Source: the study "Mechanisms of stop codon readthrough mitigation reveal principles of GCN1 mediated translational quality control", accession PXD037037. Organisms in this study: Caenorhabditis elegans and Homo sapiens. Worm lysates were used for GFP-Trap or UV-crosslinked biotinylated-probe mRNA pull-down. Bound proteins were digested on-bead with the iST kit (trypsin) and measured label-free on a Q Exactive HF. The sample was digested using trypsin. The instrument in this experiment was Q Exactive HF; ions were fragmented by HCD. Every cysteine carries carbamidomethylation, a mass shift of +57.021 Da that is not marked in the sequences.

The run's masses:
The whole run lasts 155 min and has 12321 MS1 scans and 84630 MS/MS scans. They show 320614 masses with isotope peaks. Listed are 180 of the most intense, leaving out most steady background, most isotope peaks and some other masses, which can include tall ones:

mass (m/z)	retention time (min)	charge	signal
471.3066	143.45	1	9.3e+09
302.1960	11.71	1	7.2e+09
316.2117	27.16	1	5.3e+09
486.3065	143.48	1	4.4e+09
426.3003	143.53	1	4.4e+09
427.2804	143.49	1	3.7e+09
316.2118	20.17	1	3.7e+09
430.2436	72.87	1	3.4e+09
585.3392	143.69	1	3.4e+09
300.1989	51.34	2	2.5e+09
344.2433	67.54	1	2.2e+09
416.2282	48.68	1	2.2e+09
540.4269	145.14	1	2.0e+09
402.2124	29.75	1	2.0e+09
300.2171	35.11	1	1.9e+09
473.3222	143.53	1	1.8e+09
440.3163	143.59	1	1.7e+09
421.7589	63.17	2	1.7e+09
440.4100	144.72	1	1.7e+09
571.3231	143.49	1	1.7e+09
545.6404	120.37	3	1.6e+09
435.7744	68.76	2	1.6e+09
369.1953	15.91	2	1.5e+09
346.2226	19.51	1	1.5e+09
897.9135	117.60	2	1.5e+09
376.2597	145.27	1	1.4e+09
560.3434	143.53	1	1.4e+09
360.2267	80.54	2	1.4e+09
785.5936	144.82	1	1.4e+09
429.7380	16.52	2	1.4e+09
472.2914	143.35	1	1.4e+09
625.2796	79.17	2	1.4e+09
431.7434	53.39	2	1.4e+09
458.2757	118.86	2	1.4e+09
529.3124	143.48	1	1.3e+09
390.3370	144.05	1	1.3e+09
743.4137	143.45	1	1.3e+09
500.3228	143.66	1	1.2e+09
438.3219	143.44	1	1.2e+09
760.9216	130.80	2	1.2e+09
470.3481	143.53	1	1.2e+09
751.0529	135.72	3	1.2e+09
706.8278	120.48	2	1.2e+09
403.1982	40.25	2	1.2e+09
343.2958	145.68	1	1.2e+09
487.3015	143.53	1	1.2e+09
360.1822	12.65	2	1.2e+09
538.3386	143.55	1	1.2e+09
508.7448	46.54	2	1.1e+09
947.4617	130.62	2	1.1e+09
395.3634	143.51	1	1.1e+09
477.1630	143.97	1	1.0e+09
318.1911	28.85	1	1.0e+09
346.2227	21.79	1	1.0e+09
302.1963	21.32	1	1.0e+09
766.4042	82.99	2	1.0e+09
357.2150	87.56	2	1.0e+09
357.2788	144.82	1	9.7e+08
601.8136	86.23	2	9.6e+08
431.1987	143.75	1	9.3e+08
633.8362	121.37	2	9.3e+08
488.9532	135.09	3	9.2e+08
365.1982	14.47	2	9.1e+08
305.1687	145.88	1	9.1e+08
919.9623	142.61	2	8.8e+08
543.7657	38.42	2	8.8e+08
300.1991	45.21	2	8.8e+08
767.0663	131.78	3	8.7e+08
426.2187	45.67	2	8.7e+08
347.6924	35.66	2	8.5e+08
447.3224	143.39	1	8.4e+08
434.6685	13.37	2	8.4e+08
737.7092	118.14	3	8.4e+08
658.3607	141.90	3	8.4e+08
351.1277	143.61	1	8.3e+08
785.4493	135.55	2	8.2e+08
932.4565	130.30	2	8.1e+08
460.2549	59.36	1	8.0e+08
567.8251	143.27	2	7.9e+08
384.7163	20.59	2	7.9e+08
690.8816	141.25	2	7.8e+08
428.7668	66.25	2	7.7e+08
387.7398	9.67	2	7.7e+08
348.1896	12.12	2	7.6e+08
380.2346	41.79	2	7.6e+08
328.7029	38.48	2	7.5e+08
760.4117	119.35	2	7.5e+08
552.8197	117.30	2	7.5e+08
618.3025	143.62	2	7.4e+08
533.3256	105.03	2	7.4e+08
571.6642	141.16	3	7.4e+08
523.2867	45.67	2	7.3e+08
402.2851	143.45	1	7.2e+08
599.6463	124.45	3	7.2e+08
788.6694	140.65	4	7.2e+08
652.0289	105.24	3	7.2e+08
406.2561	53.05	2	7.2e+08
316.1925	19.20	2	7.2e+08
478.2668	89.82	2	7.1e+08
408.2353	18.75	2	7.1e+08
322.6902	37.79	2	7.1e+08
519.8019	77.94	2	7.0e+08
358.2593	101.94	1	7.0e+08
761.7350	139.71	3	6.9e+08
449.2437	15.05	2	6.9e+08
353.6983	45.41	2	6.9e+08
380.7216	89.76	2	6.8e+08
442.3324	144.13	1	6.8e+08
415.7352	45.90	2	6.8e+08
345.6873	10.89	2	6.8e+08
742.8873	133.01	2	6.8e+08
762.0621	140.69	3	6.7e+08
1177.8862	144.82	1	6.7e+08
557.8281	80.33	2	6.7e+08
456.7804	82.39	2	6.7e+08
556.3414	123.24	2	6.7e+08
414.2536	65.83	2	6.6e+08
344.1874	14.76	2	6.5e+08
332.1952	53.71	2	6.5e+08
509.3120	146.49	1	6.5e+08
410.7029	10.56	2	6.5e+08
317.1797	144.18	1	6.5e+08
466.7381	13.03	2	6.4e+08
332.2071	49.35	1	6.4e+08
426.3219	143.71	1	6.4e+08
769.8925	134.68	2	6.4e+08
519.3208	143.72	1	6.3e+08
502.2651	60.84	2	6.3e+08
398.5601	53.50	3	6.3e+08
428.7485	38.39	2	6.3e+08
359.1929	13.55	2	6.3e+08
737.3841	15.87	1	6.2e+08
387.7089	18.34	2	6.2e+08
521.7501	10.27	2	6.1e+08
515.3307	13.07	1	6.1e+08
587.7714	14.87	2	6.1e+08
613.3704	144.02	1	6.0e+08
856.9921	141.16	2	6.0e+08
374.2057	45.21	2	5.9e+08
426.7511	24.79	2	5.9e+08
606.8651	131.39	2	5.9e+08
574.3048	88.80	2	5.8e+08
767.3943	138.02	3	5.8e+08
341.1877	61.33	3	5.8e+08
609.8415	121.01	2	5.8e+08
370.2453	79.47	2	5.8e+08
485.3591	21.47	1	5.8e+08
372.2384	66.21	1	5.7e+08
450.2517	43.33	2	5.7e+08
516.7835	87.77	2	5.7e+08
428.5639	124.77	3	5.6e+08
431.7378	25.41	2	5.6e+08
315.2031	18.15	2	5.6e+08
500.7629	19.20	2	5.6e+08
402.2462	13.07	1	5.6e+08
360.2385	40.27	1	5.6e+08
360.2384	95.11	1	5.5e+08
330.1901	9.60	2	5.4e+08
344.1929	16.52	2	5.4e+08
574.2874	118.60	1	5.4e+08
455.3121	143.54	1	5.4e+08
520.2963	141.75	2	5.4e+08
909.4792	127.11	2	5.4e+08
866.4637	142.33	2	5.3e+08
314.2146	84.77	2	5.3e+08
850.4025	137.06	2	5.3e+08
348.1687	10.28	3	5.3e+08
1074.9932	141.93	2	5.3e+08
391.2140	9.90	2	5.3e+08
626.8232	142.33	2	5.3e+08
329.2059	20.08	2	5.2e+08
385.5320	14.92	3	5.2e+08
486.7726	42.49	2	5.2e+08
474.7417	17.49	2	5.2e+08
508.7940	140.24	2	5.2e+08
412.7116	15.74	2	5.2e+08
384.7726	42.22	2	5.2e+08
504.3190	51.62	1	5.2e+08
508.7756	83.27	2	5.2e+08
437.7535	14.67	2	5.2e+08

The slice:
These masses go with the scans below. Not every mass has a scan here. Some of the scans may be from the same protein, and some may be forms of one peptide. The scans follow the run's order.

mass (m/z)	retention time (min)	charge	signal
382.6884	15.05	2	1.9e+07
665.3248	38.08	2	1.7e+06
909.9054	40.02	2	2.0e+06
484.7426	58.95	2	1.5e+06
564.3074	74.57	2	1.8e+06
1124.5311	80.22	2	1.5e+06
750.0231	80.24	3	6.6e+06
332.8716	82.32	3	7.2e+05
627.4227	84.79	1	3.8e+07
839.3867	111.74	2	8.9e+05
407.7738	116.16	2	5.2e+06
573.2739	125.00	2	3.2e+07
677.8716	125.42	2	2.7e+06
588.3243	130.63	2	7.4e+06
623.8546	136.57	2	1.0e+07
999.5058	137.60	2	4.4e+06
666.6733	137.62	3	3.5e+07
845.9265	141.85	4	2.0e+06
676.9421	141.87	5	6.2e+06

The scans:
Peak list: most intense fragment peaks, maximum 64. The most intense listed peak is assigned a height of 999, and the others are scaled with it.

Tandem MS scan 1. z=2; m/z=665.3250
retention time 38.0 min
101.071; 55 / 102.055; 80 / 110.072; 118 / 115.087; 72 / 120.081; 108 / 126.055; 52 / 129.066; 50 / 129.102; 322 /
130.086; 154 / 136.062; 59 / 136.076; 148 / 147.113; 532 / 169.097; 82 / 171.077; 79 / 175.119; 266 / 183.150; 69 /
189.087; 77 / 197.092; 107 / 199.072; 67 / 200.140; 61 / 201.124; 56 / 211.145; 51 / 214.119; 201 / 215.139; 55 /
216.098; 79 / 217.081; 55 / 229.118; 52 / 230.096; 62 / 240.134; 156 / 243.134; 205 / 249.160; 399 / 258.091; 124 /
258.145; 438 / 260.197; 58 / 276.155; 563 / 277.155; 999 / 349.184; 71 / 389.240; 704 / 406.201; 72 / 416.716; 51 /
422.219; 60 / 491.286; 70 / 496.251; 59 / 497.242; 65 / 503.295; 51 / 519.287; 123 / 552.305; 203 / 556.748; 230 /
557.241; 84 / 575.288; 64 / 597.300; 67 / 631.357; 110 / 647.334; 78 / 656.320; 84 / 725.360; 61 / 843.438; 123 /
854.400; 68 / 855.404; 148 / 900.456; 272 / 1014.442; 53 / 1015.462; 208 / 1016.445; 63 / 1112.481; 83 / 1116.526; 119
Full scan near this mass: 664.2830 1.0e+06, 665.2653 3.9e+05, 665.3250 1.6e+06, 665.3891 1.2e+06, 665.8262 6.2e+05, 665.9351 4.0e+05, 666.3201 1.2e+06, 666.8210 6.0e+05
Putative peptide: VNTDGPDQNTLR - 99%
Explained peaks:
imm. Q	101.071
y(1)	175.119
b(2)-NH3	197.092
b(2)	214.119
y(7)^2+	422.219
y(4)	503.295
y(5)	631.357
precursor-H2O^2+	656.320
y(7)	843.438
y(8)	900.456
y(10)	1116.526

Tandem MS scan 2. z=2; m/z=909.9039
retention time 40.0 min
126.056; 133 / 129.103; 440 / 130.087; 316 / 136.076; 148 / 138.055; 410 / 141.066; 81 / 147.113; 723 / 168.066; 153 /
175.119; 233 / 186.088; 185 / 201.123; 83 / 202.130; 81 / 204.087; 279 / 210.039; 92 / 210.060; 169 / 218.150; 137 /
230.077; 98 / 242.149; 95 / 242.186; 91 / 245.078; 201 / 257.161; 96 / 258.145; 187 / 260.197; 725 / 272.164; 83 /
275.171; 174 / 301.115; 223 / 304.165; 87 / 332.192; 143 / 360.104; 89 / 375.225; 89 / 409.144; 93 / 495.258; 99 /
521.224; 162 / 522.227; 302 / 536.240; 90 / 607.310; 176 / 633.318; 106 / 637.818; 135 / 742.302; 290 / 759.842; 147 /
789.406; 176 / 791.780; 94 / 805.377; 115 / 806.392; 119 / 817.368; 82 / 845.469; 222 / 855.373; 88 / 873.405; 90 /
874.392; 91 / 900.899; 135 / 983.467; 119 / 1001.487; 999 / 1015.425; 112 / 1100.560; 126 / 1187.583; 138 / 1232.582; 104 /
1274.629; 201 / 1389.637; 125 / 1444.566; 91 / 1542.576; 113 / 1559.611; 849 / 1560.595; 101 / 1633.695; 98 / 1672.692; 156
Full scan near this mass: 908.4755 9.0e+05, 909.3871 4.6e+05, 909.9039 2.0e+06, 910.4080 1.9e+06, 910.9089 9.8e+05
Putative peptide: ANDEDSSVPDREEDIK - 99%
Explained peaks:
y(1)-H2O	129.103
y(1)-NH3	130.087
y(1)	147.113
b(2)	186.088
internal ND	230.077
y(2)-H2O	242.186
internal DE	245.078
y(2)	260.197
b(3)	301.115
internal DED	360.104
y(3)	375.225
y(5)	633.318
y(11)^2+	637.818
internal PDREED	742.302
y(13)^2+	759.842
y(6)	789.406
y(14)^2+	817.368
y(15)^2+	874.392
precursor-H2O^2+	900.899
y(8)-H2O	983.467
y(8)	1001.487
y(9)	1100.560
y(10)	1187.583
y(11)	1274.629
y(12)	1389.637
b(13)	1444.566
b(14)-NH3	1542.576
b(14)	1559.611
y(14)	1633.695
b(15)	1672.692

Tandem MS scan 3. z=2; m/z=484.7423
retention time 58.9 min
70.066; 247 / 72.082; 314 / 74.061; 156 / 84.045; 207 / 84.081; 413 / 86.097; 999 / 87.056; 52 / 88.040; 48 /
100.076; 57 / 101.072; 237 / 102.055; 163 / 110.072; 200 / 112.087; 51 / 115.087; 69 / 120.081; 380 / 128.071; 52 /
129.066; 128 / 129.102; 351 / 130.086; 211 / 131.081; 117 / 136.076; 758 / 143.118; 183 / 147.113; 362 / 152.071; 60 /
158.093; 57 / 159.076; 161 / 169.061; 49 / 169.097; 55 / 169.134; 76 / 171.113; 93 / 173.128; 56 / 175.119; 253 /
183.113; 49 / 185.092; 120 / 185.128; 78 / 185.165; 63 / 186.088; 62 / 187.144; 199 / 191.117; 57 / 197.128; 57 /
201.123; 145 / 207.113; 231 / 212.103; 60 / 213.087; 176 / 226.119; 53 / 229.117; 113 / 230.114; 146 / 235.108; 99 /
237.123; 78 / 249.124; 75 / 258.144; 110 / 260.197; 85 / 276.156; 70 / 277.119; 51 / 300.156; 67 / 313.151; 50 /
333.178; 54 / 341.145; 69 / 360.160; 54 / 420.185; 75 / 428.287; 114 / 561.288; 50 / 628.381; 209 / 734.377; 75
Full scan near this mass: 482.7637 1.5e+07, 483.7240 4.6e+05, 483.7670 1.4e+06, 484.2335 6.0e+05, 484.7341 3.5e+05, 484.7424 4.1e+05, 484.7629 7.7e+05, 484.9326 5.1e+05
Putative peptide: YAVEMVEK - 90%
Explained peaks:
imm. V	72.082
imm. E-H2O	84.045
imm. K-NH3	84.081
imm. E	102.055
y(1)-H2O	129.102
y(1)-NH3	130.086
imm. Y	136.076
y(1)	147.113
a(2)	207.113
b(2)	235.108
y(2)-H2O	258.144
y(2)	276.156
internal AVE	300.156
internal VEM	360.160
y(6)	734.377

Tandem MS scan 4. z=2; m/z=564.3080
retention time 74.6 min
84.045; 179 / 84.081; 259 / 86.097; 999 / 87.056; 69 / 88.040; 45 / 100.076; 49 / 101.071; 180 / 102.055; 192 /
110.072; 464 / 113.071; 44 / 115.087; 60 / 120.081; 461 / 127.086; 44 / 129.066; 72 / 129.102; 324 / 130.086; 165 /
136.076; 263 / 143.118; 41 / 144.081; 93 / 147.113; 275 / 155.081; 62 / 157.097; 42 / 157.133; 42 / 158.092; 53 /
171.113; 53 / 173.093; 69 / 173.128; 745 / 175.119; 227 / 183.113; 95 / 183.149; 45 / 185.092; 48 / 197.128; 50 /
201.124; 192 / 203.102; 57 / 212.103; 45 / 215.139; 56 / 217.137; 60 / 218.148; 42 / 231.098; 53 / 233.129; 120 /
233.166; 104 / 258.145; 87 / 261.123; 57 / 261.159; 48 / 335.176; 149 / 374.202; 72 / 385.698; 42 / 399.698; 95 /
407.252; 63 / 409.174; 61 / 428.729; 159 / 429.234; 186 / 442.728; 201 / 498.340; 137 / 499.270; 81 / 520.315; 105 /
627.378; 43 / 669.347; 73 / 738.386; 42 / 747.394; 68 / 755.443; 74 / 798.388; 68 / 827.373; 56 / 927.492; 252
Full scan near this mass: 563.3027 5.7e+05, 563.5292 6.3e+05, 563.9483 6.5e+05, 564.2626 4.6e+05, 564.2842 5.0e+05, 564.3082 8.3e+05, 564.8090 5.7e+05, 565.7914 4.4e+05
Putative peptide: SIGDQEPLIR - 99%
Explained peaks:
imm. E-H2O	84.045
imm. L/I	86.097
imm. D	88.040
imm. Q	101.071
imm. E	102.055
y(1)-NH3	158.092
a(2)	173.128
y(1)	175.119
b(2)-H2O	183.113
b(2)	201.124
b(3)	258.145
y(4)	498.340
y(5)	627.378
y(6)	755.443
y(8)	927.492

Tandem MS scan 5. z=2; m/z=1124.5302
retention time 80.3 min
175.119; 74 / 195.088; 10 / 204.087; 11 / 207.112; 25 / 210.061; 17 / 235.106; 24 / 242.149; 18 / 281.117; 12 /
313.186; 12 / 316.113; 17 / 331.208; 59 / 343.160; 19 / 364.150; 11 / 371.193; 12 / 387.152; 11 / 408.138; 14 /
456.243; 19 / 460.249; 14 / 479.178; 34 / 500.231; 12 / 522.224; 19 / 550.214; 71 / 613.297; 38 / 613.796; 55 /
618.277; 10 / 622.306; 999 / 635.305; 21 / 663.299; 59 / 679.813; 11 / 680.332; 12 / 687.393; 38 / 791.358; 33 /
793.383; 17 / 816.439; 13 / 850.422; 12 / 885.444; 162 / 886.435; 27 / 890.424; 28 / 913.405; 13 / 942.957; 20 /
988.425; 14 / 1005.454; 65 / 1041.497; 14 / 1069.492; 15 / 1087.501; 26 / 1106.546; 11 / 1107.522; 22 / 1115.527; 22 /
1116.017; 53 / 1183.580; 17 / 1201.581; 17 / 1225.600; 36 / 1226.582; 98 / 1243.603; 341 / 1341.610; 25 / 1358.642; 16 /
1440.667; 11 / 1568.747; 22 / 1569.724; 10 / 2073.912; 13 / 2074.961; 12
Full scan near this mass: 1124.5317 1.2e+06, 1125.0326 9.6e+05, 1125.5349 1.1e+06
Putative peptide: AYEDALQVDPSNEEAREGVR - 99%
Explained peaks:
y(1)	175.119
a(2)	207.112
b(2)	235.106
internal LQ	242.149
internal ALQ	313.186
internal EDA	316.113
y(3)	331.208
internal QVD	343.160
b(3)	364.150
internal YED	408.138
internal LQVD	456.243
y(4)	460.249
b(4)	479.178
a(5)	522.224
b(5)	550.214
y(11)-H2O^2+	613.297
y(11)-NH3^2+	613.796
y(11)^2+	622.306
a(6)	635.305
b(6)	663.299
y(12)^2+	679.813
y(6)	687.393
b(7)	791.358
y(14)^2+	793.383
y(7)	816.439
y(16)^2+	885.444
b(8)	890.424
y(17)^2+	942.957
b(9)-NH3	988.425
b(9)	1005.454
precursor-H2O^2+	1115.527
precursor-NH3^2+	1116.017
y(11)-H2O	1225.600
y(11)-NH3	1226.582
y(11)	1243.603
y(12)-NH3	1341.610
y(12)	1358.642
y(13)-NH3	1440.667
y(14)-NH3	1568.747

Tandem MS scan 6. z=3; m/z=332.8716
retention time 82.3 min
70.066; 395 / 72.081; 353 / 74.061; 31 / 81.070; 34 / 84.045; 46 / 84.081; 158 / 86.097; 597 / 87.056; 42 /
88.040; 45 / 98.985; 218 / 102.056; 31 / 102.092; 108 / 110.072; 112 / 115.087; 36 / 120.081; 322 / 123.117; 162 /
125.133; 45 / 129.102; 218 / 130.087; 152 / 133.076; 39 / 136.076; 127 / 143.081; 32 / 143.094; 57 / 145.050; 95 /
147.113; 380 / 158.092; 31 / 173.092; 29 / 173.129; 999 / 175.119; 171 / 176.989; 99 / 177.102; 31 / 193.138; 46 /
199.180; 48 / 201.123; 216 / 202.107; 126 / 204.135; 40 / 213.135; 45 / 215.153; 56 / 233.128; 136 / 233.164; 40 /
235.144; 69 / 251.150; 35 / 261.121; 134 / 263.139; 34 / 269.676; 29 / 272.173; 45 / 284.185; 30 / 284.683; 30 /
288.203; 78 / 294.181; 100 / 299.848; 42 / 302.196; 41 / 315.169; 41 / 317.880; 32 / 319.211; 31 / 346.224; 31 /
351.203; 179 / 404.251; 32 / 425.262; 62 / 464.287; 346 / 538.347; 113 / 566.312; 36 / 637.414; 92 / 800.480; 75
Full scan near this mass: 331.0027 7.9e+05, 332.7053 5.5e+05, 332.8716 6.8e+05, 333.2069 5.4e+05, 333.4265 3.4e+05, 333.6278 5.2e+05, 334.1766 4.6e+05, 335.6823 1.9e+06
Putative peptide: VPYVLHLR - 99%
Explained peaks:
imm. P	70.066
imm. V	72.081
imm. L/I	86.097
imm. H	110.072
imm. Y	136.076
y(1)-NH3	158.092
y(1)	175.119
y(3)^2+	213.135
y(4)^2+	269.676
y(2)	288.203
y(7)^3+	299.848
y(5)^2+	319.211
y(3)	425.262
y(4)	538.347
y(5)	637.414
y(6)	800.480

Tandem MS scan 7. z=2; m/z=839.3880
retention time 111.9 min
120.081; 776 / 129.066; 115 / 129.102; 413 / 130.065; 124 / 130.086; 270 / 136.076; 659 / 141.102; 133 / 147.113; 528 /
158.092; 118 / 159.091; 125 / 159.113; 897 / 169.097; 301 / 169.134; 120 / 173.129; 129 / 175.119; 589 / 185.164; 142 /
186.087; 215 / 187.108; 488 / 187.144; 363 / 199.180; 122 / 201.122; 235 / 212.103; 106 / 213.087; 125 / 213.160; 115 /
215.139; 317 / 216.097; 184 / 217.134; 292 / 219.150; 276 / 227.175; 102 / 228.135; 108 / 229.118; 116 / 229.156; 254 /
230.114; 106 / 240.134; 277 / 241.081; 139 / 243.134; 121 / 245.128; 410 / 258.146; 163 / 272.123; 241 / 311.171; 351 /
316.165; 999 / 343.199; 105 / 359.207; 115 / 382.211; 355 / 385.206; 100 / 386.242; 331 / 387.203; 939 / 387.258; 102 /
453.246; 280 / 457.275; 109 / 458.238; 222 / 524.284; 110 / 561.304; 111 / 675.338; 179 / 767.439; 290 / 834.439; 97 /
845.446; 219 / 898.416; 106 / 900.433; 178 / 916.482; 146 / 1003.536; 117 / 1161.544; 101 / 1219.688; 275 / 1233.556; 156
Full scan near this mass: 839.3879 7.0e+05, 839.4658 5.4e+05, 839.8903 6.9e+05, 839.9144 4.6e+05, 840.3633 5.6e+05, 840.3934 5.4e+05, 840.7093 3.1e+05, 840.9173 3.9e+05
Putative peptide: SVEEDDSAGLNDWIK - 99%
Explained peaks:
y(1)-H2O	129.102
y(1)-NH3	130.086
y(1)	147.113
imm. W	159.091
a(2)	159.113
b(2)-H2O	169.097
b(2)	187.108
internal SAG	216.097
y(4)	561.304
y(5)	675.338
y(7)	845.446
y(8)	916.482
y(9)	1003.536
y(11)	1233.556

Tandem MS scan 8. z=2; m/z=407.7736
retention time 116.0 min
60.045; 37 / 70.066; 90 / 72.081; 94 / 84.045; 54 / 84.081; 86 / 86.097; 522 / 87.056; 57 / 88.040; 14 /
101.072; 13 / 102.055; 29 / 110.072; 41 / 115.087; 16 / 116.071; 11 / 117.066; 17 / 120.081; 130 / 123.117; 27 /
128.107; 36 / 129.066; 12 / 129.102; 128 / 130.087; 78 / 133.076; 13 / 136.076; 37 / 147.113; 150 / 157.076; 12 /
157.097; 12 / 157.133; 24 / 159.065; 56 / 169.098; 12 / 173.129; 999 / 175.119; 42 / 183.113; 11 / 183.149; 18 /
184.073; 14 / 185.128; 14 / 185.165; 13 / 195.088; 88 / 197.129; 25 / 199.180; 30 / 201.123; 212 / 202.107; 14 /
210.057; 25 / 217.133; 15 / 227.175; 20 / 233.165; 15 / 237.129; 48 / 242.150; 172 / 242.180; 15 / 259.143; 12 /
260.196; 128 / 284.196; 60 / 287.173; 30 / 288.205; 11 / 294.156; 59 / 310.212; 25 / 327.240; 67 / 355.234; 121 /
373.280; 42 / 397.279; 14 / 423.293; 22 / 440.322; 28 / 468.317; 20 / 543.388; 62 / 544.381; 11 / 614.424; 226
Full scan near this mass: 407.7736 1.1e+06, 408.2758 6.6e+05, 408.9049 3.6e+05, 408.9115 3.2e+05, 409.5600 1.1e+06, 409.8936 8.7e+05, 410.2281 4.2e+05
Putative peptide: SLAGLLLK - 95%
Explained peaks:
a(1)	60.045
imm. K-NH3	84.081
imm. L/I	86.097
internal AG-CO	101.072
internal AG	129.066
y(1)-H2O	129.102
y(1)-NH3	130.087
y(1)	147.113
internal LA-CO	157.133
a(2)	173.129
b(2)-H2O	183.113
internal LA	185.128
internal LL-CO	199.180
b(2)	201.123
internal LL	227.175
internal LAG	242.150
y(2)	260.196
internal GLL	284.196
internal LAGL	355.234
y(3)	373.280
internal GLLL	397.279
y(5)	543.388
y(6)	614.424

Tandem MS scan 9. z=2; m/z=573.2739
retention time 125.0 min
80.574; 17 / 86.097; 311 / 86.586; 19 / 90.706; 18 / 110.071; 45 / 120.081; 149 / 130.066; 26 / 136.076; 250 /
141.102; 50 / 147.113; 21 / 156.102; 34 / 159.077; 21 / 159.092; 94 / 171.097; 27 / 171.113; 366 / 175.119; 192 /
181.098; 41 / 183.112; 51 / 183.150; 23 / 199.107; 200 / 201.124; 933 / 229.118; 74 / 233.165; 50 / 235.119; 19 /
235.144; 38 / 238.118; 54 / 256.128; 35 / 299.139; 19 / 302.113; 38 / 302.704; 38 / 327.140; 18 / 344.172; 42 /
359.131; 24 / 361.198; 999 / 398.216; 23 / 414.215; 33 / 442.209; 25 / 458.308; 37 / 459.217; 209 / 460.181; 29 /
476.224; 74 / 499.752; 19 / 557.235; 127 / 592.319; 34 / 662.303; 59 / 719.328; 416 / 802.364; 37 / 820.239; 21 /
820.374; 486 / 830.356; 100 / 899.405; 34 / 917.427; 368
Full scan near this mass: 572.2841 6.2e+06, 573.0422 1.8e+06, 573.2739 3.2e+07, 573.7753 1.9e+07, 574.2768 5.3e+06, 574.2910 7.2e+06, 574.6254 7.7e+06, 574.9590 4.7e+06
Putative peptide: DLPTGWDWR - 99%
Explained peaks:
imm. L/I	86.097
internal TG	159.077
imm. W	159.092
internal PT-CO	171.113
y(1)	175.119
internal PT-H2O	181.098
internal PT	199.107
a(2)	201.124
b(2)	229.118
internal PTG-H2O	238.118
internal PTG	256.128
internal WD	302.113
y(2)-NH3	344.172
y(2)	361.198
internal PTGW	442.209
y(7)^2+	459.217
internal TGWD	460.181
y(3)	476.224
internal PTGWD	557.235
y(4)	662.303
y(5)	719.328
y(6)-H2O	802.364
y(6)	820.374
y(7)	917.427

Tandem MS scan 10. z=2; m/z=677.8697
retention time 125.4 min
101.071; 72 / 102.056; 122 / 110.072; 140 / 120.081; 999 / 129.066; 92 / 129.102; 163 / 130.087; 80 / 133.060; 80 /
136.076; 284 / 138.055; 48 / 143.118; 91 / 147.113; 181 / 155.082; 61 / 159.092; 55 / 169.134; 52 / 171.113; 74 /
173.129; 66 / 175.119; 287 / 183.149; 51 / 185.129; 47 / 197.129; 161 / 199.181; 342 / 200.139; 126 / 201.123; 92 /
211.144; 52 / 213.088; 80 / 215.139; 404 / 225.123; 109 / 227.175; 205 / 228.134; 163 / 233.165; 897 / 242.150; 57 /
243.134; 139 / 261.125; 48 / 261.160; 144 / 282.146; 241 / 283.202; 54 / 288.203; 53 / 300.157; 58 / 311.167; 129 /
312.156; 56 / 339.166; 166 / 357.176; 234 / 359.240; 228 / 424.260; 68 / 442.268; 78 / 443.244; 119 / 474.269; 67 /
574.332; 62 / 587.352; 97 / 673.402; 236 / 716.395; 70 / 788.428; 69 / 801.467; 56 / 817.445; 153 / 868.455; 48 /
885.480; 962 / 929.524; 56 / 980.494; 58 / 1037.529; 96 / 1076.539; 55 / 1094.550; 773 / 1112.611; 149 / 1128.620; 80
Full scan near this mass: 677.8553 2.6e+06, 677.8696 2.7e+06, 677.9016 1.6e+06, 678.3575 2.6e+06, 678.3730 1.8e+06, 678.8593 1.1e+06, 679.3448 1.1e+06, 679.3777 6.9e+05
Putative peptide: EIGGIPDVTNALR - 99%
Explained peaks:
a(1)	102.056
y(1)	175.119
a(2)	215.139
b(2)-H2O	225.123
internal IGG	228.134
b(2)	243.134
b(3)-H2O	282.146
y(2)	288.203
b(3)	300.157
internal PDV	312.156
b(4)-H2O	339.166
b(4)	357.176
y(3)	359.240
y(8)^2+	443.244
y(5)	574.332
y(6)	673.402
y(7)	788.428
y(8)-NH3	868.455
y(8)	885.480
y(11)	1112.611
Probable second peptide in the scan: FIGGYTELDALR/2 at m/z 677.86, with b(2) 261.160, y(4) 474.269, y(5) 587.352, y(6) 716.395, y(7) 817.445, y(9) 1037.529, y(10) 1094.550

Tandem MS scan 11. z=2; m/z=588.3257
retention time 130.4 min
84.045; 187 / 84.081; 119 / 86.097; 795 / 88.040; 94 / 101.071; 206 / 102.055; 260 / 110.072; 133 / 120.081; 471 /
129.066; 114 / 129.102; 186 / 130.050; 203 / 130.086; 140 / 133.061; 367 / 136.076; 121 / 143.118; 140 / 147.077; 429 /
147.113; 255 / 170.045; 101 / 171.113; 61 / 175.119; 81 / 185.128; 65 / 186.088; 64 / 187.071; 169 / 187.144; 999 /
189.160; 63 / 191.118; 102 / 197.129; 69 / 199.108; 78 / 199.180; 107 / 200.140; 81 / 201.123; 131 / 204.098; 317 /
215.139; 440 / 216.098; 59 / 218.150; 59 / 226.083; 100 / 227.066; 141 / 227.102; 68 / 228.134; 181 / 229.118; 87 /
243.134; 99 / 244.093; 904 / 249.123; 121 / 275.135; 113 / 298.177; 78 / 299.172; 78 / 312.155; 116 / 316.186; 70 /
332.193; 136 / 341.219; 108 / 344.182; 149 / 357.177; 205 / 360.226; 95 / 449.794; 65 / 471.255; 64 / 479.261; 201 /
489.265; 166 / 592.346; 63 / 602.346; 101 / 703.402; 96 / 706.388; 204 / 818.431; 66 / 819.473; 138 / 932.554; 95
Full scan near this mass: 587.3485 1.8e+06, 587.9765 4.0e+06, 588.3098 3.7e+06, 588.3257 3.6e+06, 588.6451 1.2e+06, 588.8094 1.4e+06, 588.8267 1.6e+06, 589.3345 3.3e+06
Putative peptide: DQLINIFNAK - 99%
Explained peaks:
imm. Q-NH3	84.045
imm. K-NH3	84.081
imm. L/I	86.097
a(1)	88.040
imm. Q	101.071
imm. F	120.081
y(1)-H2O	129.102
y(1)-NH3	130.086
y(1)	147.113
y(2)-H2O	200.140
y(2)-NH3	201.123
a(2)	216.098
y(2)	218.150
b(2)-H2O	226.083
b(2)-NH3	227.066
b(2)	244.093
y(3)	332.193
internal LIN	341.219
b(3)	357.177
y(4)	479.261
y(5)	592.346
y(6)	706.388
y(7)	819.473
y(8)	932.554
Probable second peptide in the scan: TITLEVEASDTIENVK/3 at m/z 587.98, with b(2) 215.139, b(3) 316.186, y(3) 360.226, y(4) 489.265, y(5) 602.346, y(6) 703.402

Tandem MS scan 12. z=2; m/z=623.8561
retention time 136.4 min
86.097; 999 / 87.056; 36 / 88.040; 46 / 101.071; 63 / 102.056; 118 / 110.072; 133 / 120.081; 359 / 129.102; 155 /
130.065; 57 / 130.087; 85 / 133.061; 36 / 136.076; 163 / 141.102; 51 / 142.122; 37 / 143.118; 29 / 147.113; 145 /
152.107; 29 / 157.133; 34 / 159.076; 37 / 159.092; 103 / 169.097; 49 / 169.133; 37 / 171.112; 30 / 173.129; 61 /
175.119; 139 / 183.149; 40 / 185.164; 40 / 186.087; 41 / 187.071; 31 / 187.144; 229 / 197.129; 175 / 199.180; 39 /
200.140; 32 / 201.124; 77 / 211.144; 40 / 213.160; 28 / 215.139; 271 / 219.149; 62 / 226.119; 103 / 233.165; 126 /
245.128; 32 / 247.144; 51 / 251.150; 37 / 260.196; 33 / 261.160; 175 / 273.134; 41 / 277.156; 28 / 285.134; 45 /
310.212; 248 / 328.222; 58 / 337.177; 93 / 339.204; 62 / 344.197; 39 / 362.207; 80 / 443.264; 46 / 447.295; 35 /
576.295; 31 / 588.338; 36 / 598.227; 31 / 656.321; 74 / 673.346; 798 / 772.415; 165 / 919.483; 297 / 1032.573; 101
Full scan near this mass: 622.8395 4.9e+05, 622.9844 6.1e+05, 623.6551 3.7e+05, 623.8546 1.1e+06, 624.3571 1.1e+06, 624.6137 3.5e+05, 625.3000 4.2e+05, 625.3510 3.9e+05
Putative peptide: LTIFVPQICR - 99%
Explained peaks:
imm. L/I	86.097
imm. Q	101.071
imm. F	120.081
y(1)	175.119
a(2)	187.144
b(2)-H2O	197.129
b(2)	215.139
internal FV-CO	219.149
internal PQ	226.119
internal IF-CO	233.165
internal FV	247.144
internal IF	261.160
b(3)-H2O	310.212
b(3)	328.222
y(5)^2+	337.177
internal PQI	339.204
internal FVP	344.197
internal TIF	362.207
y(4)	576.295
y(5)-NH3	656.321
y(5)	673.346
y(6)	772.415
y(7)	919.483
y(8)	1032.573

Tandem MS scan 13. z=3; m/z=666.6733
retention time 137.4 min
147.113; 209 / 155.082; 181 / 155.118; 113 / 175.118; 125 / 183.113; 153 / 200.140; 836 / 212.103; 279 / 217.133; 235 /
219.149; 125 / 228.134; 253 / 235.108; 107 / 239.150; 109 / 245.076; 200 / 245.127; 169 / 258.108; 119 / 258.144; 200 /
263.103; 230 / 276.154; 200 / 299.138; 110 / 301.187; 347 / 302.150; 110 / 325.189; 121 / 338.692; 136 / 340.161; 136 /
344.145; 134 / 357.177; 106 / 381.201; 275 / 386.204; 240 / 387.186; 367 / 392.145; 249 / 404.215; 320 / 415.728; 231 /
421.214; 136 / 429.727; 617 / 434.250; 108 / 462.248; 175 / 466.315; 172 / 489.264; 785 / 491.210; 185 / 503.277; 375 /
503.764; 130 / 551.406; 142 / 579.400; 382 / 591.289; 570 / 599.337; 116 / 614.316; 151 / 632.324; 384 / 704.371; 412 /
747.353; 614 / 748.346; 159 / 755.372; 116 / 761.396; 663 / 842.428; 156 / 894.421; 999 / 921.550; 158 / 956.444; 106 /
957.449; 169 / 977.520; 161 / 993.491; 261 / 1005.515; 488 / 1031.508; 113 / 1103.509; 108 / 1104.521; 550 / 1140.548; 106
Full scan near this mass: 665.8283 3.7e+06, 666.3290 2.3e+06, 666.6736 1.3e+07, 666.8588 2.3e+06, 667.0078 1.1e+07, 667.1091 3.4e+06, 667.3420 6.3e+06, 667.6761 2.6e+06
Putative peptide: PNLHEIGPFVFDEVQEK - 99%
Explained peaks:
y(1)	147.113
internal GP	155.082
internal NL-CO	200.140
b(2)	212.103
internal PF-CO	217.133
internal NL	228.134
internal FD-CO	235.108
internal DE	245.076
internal PF	245.127
internal QE	258.108
y(2)-H2O	258.144
internal FD	263.103
y(2)	276.154
internal GPF	302.150
b(3)	325.189
internal DEV	344.145
internal EVQ	357.177
b(7)^2+	381.201
y(3)-H2O	386.204
y(3)-NH3	387.186
internal FDE	392.145
y(3)	404.215
b(8)-NH3^2+	421.214
b(8)^2+	429.727
a(4)	434.250
b(4)	462.248
y(4)	503.277
b(5)	591.289
y(5)-H2O	614.316
y(5)	632.324
b(6)	704.371
y(6)	747.353
b(7)	761.396
y(7)	894.421
a(9)	977.520
y(8)	993.491
b(9)	1005.515
y(9)	1140.548

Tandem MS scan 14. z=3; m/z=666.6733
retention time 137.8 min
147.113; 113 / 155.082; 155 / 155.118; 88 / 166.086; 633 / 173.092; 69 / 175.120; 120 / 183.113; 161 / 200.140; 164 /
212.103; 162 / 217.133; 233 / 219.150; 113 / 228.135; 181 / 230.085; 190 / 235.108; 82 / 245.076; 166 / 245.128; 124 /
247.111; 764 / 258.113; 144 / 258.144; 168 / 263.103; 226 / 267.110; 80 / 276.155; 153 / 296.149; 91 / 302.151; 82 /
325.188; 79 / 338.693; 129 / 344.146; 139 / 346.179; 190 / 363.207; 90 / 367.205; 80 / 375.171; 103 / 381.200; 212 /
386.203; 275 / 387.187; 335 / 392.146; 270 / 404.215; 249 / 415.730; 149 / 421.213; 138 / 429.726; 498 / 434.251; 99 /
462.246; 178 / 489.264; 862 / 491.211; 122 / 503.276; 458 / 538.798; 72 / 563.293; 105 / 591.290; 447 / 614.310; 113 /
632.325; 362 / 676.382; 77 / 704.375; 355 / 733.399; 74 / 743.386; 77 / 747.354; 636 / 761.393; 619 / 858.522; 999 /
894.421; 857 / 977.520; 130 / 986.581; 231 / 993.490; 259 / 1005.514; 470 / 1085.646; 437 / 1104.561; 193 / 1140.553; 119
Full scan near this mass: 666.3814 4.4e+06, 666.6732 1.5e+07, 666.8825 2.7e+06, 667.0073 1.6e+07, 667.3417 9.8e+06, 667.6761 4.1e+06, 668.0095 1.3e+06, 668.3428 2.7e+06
The same precursor as scan 13 and at about the same time. The peaks in common include that scan's y(2), y(3), y(4), y(5), y(6), y(7), y(8) and y(9).
Putative peptide: PNLHEIGPFVFDEVQEK - 99%
Explained peaks:
y(1)	147.113
internal GP	155.082
internal NL-CO	200.140
b(2)	212.103
internal PF-CO	217.133
internal NL	228.135
internal FD-CO	235.108
internal DE	245.076
internal PF	245.128
y(2)-H2O	258.144
internal FD	263.103
internal HE	267.110
y(2)	276.155
b(5)^2+	296.149
internal GPF	302.151
b(3)	325.188
internal DEV	344.146
b(7)^2+	381.200
y(3)-H2O	386.203
y(3)-NH3	387.187
internal FDE	392.146
y(3)	404.215
b(8)-NH3^2+	421.213
b(8)^2+	429.726
a(4)	434.251
b(4)	462.246
internal VFDE	491.211
y(4)	503.276
a(5)	563.293
b(5)	591.290
y(5)-H2O	614.310
y(5)	632.325
a(6)	676.382
b(6)	704.375
a(7)	733.399
b(7)-H2O	743.386
y(6)	747.354
b(7)	761.393
y(7)	894.421
a(9)	977.520
y(8)	993.490
b(9)	1005.514
y(9)	1140.553

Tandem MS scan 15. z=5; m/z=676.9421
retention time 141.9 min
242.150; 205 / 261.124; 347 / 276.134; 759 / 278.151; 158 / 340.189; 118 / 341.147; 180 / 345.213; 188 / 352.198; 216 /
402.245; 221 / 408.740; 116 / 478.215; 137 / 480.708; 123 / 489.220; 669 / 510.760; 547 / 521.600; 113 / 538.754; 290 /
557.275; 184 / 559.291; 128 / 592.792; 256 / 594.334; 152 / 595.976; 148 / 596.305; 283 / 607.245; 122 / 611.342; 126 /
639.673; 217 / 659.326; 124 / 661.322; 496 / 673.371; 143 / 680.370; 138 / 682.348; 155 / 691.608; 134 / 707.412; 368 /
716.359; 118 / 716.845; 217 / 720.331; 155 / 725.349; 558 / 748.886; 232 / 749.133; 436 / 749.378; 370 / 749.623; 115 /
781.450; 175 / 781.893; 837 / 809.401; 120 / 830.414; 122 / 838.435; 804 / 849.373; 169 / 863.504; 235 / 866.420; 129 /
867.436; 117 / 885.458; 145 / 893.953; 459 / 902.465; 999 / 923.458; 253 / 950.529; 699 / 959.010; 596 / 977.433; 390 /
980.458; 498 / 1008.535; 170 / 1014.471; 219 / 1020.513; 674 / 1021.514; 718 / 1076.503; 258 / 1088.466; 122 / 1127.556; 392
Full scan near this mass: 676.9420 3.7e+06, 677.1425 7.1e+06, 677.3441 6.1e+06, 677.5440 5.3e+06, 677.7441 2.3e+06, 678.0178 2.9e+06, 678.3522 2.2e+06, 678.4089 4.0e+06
Putative peptide: (ac)-AFQPDQHELEQVIQLLQHAHSTDRDVQR - 90%
Explained peaks:
b(2)	261.124
internal QPD	341.147
y(3)	402.245
y(13)^3+	521.600
y(9)^2+	557.275
y(14)^3+	559.291
y(10)^2+	592.792
internal PDQHE	607.245
y(16)^3+	639.673
y(11)^2+	661.322
y(5)	673.371
y(12)-NH3^2+	716.845
internal PDQHEL	720.331
y(12)^2+	725.349
y(13)^2+	781.893
y(14)^2+	838.435
y(15)-NH3^2+	893.953
y(15)^2+	902.465
y(16)^2+	959.010
y(17)^2+	1008.535
b(17)-H2O^2+	1021.514
precursor^3+	1127.556

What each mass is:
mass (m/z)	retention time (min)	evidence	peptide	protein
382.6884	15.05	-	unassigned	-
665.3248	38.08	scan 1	VNTDGPDQNTLR	dig-1
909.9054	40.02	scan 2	ANDEDSSVPDREEDIK	imb-2
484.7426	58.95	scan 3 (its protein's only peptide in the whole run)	YAVEMVEK	nrf-6 (rests on one peptide)
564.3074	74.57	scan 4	SIGDQEPLIR	imb-2
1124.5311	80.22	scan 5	AYEDALQVDPSNEEAREGVR	sti-1
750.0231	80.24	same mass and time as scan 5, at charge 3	AYEDALQVDPSNEEAREGVR	sti-1
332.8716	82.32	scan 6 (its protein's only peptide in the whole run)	VPYVLHLR	frm-5.1 (rests on one peptide)
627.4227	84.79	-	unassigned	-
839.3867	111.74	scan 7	SVEEDDSAGLNDWIK	dig-1
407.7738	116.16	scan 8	SLAGLLLK	imb-2
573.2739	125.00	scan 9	DLPTGWDWR	cpz-2
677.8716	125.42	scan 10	EIGGIPDVTNALR	dig-1
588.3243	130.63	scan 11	DQLINIFNAK	scav-3
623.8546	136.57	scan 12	LTIFVPQICR	scav-3
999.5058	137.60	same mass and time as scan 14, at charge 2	PNLHEIGPFVFDEVQEK	scav-3
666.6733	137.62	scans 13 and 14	PNLHEIGPFVFDEVQEK	scav-3
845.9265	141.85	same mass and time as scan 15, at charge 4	(ac)-AFQPDQHELEQVIQLLQHAHSTDRDVQR	imb-2
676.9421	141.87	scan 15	(ac)-AFQPDQHELEQVIQLLQHAHSTDRDVQR	imb-2

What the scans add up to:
- Scans 1, 7 and 10: 3 peptides of Mesocentin (dig-1, Q09165). These scans cover residues 345-356, 1743-1757 and 4811-4823 of its 13100 residues.
- Scans 2, 4, 8 and 15: 4 peptides of Importin N-terminal domain-containing protein (imb-2, A0A131MBF9). These scans cover residues 2-29, 65-72, 97-106 and 315-330 of its 889 residues.
- Scans 11, 12, 13 and 14: 3 peptides of Sensory neuron membrane protein 2 (scav-3, Q9XTT3). These scans cover residues 94-110, 295-304 and 467-476 of its 534 residues.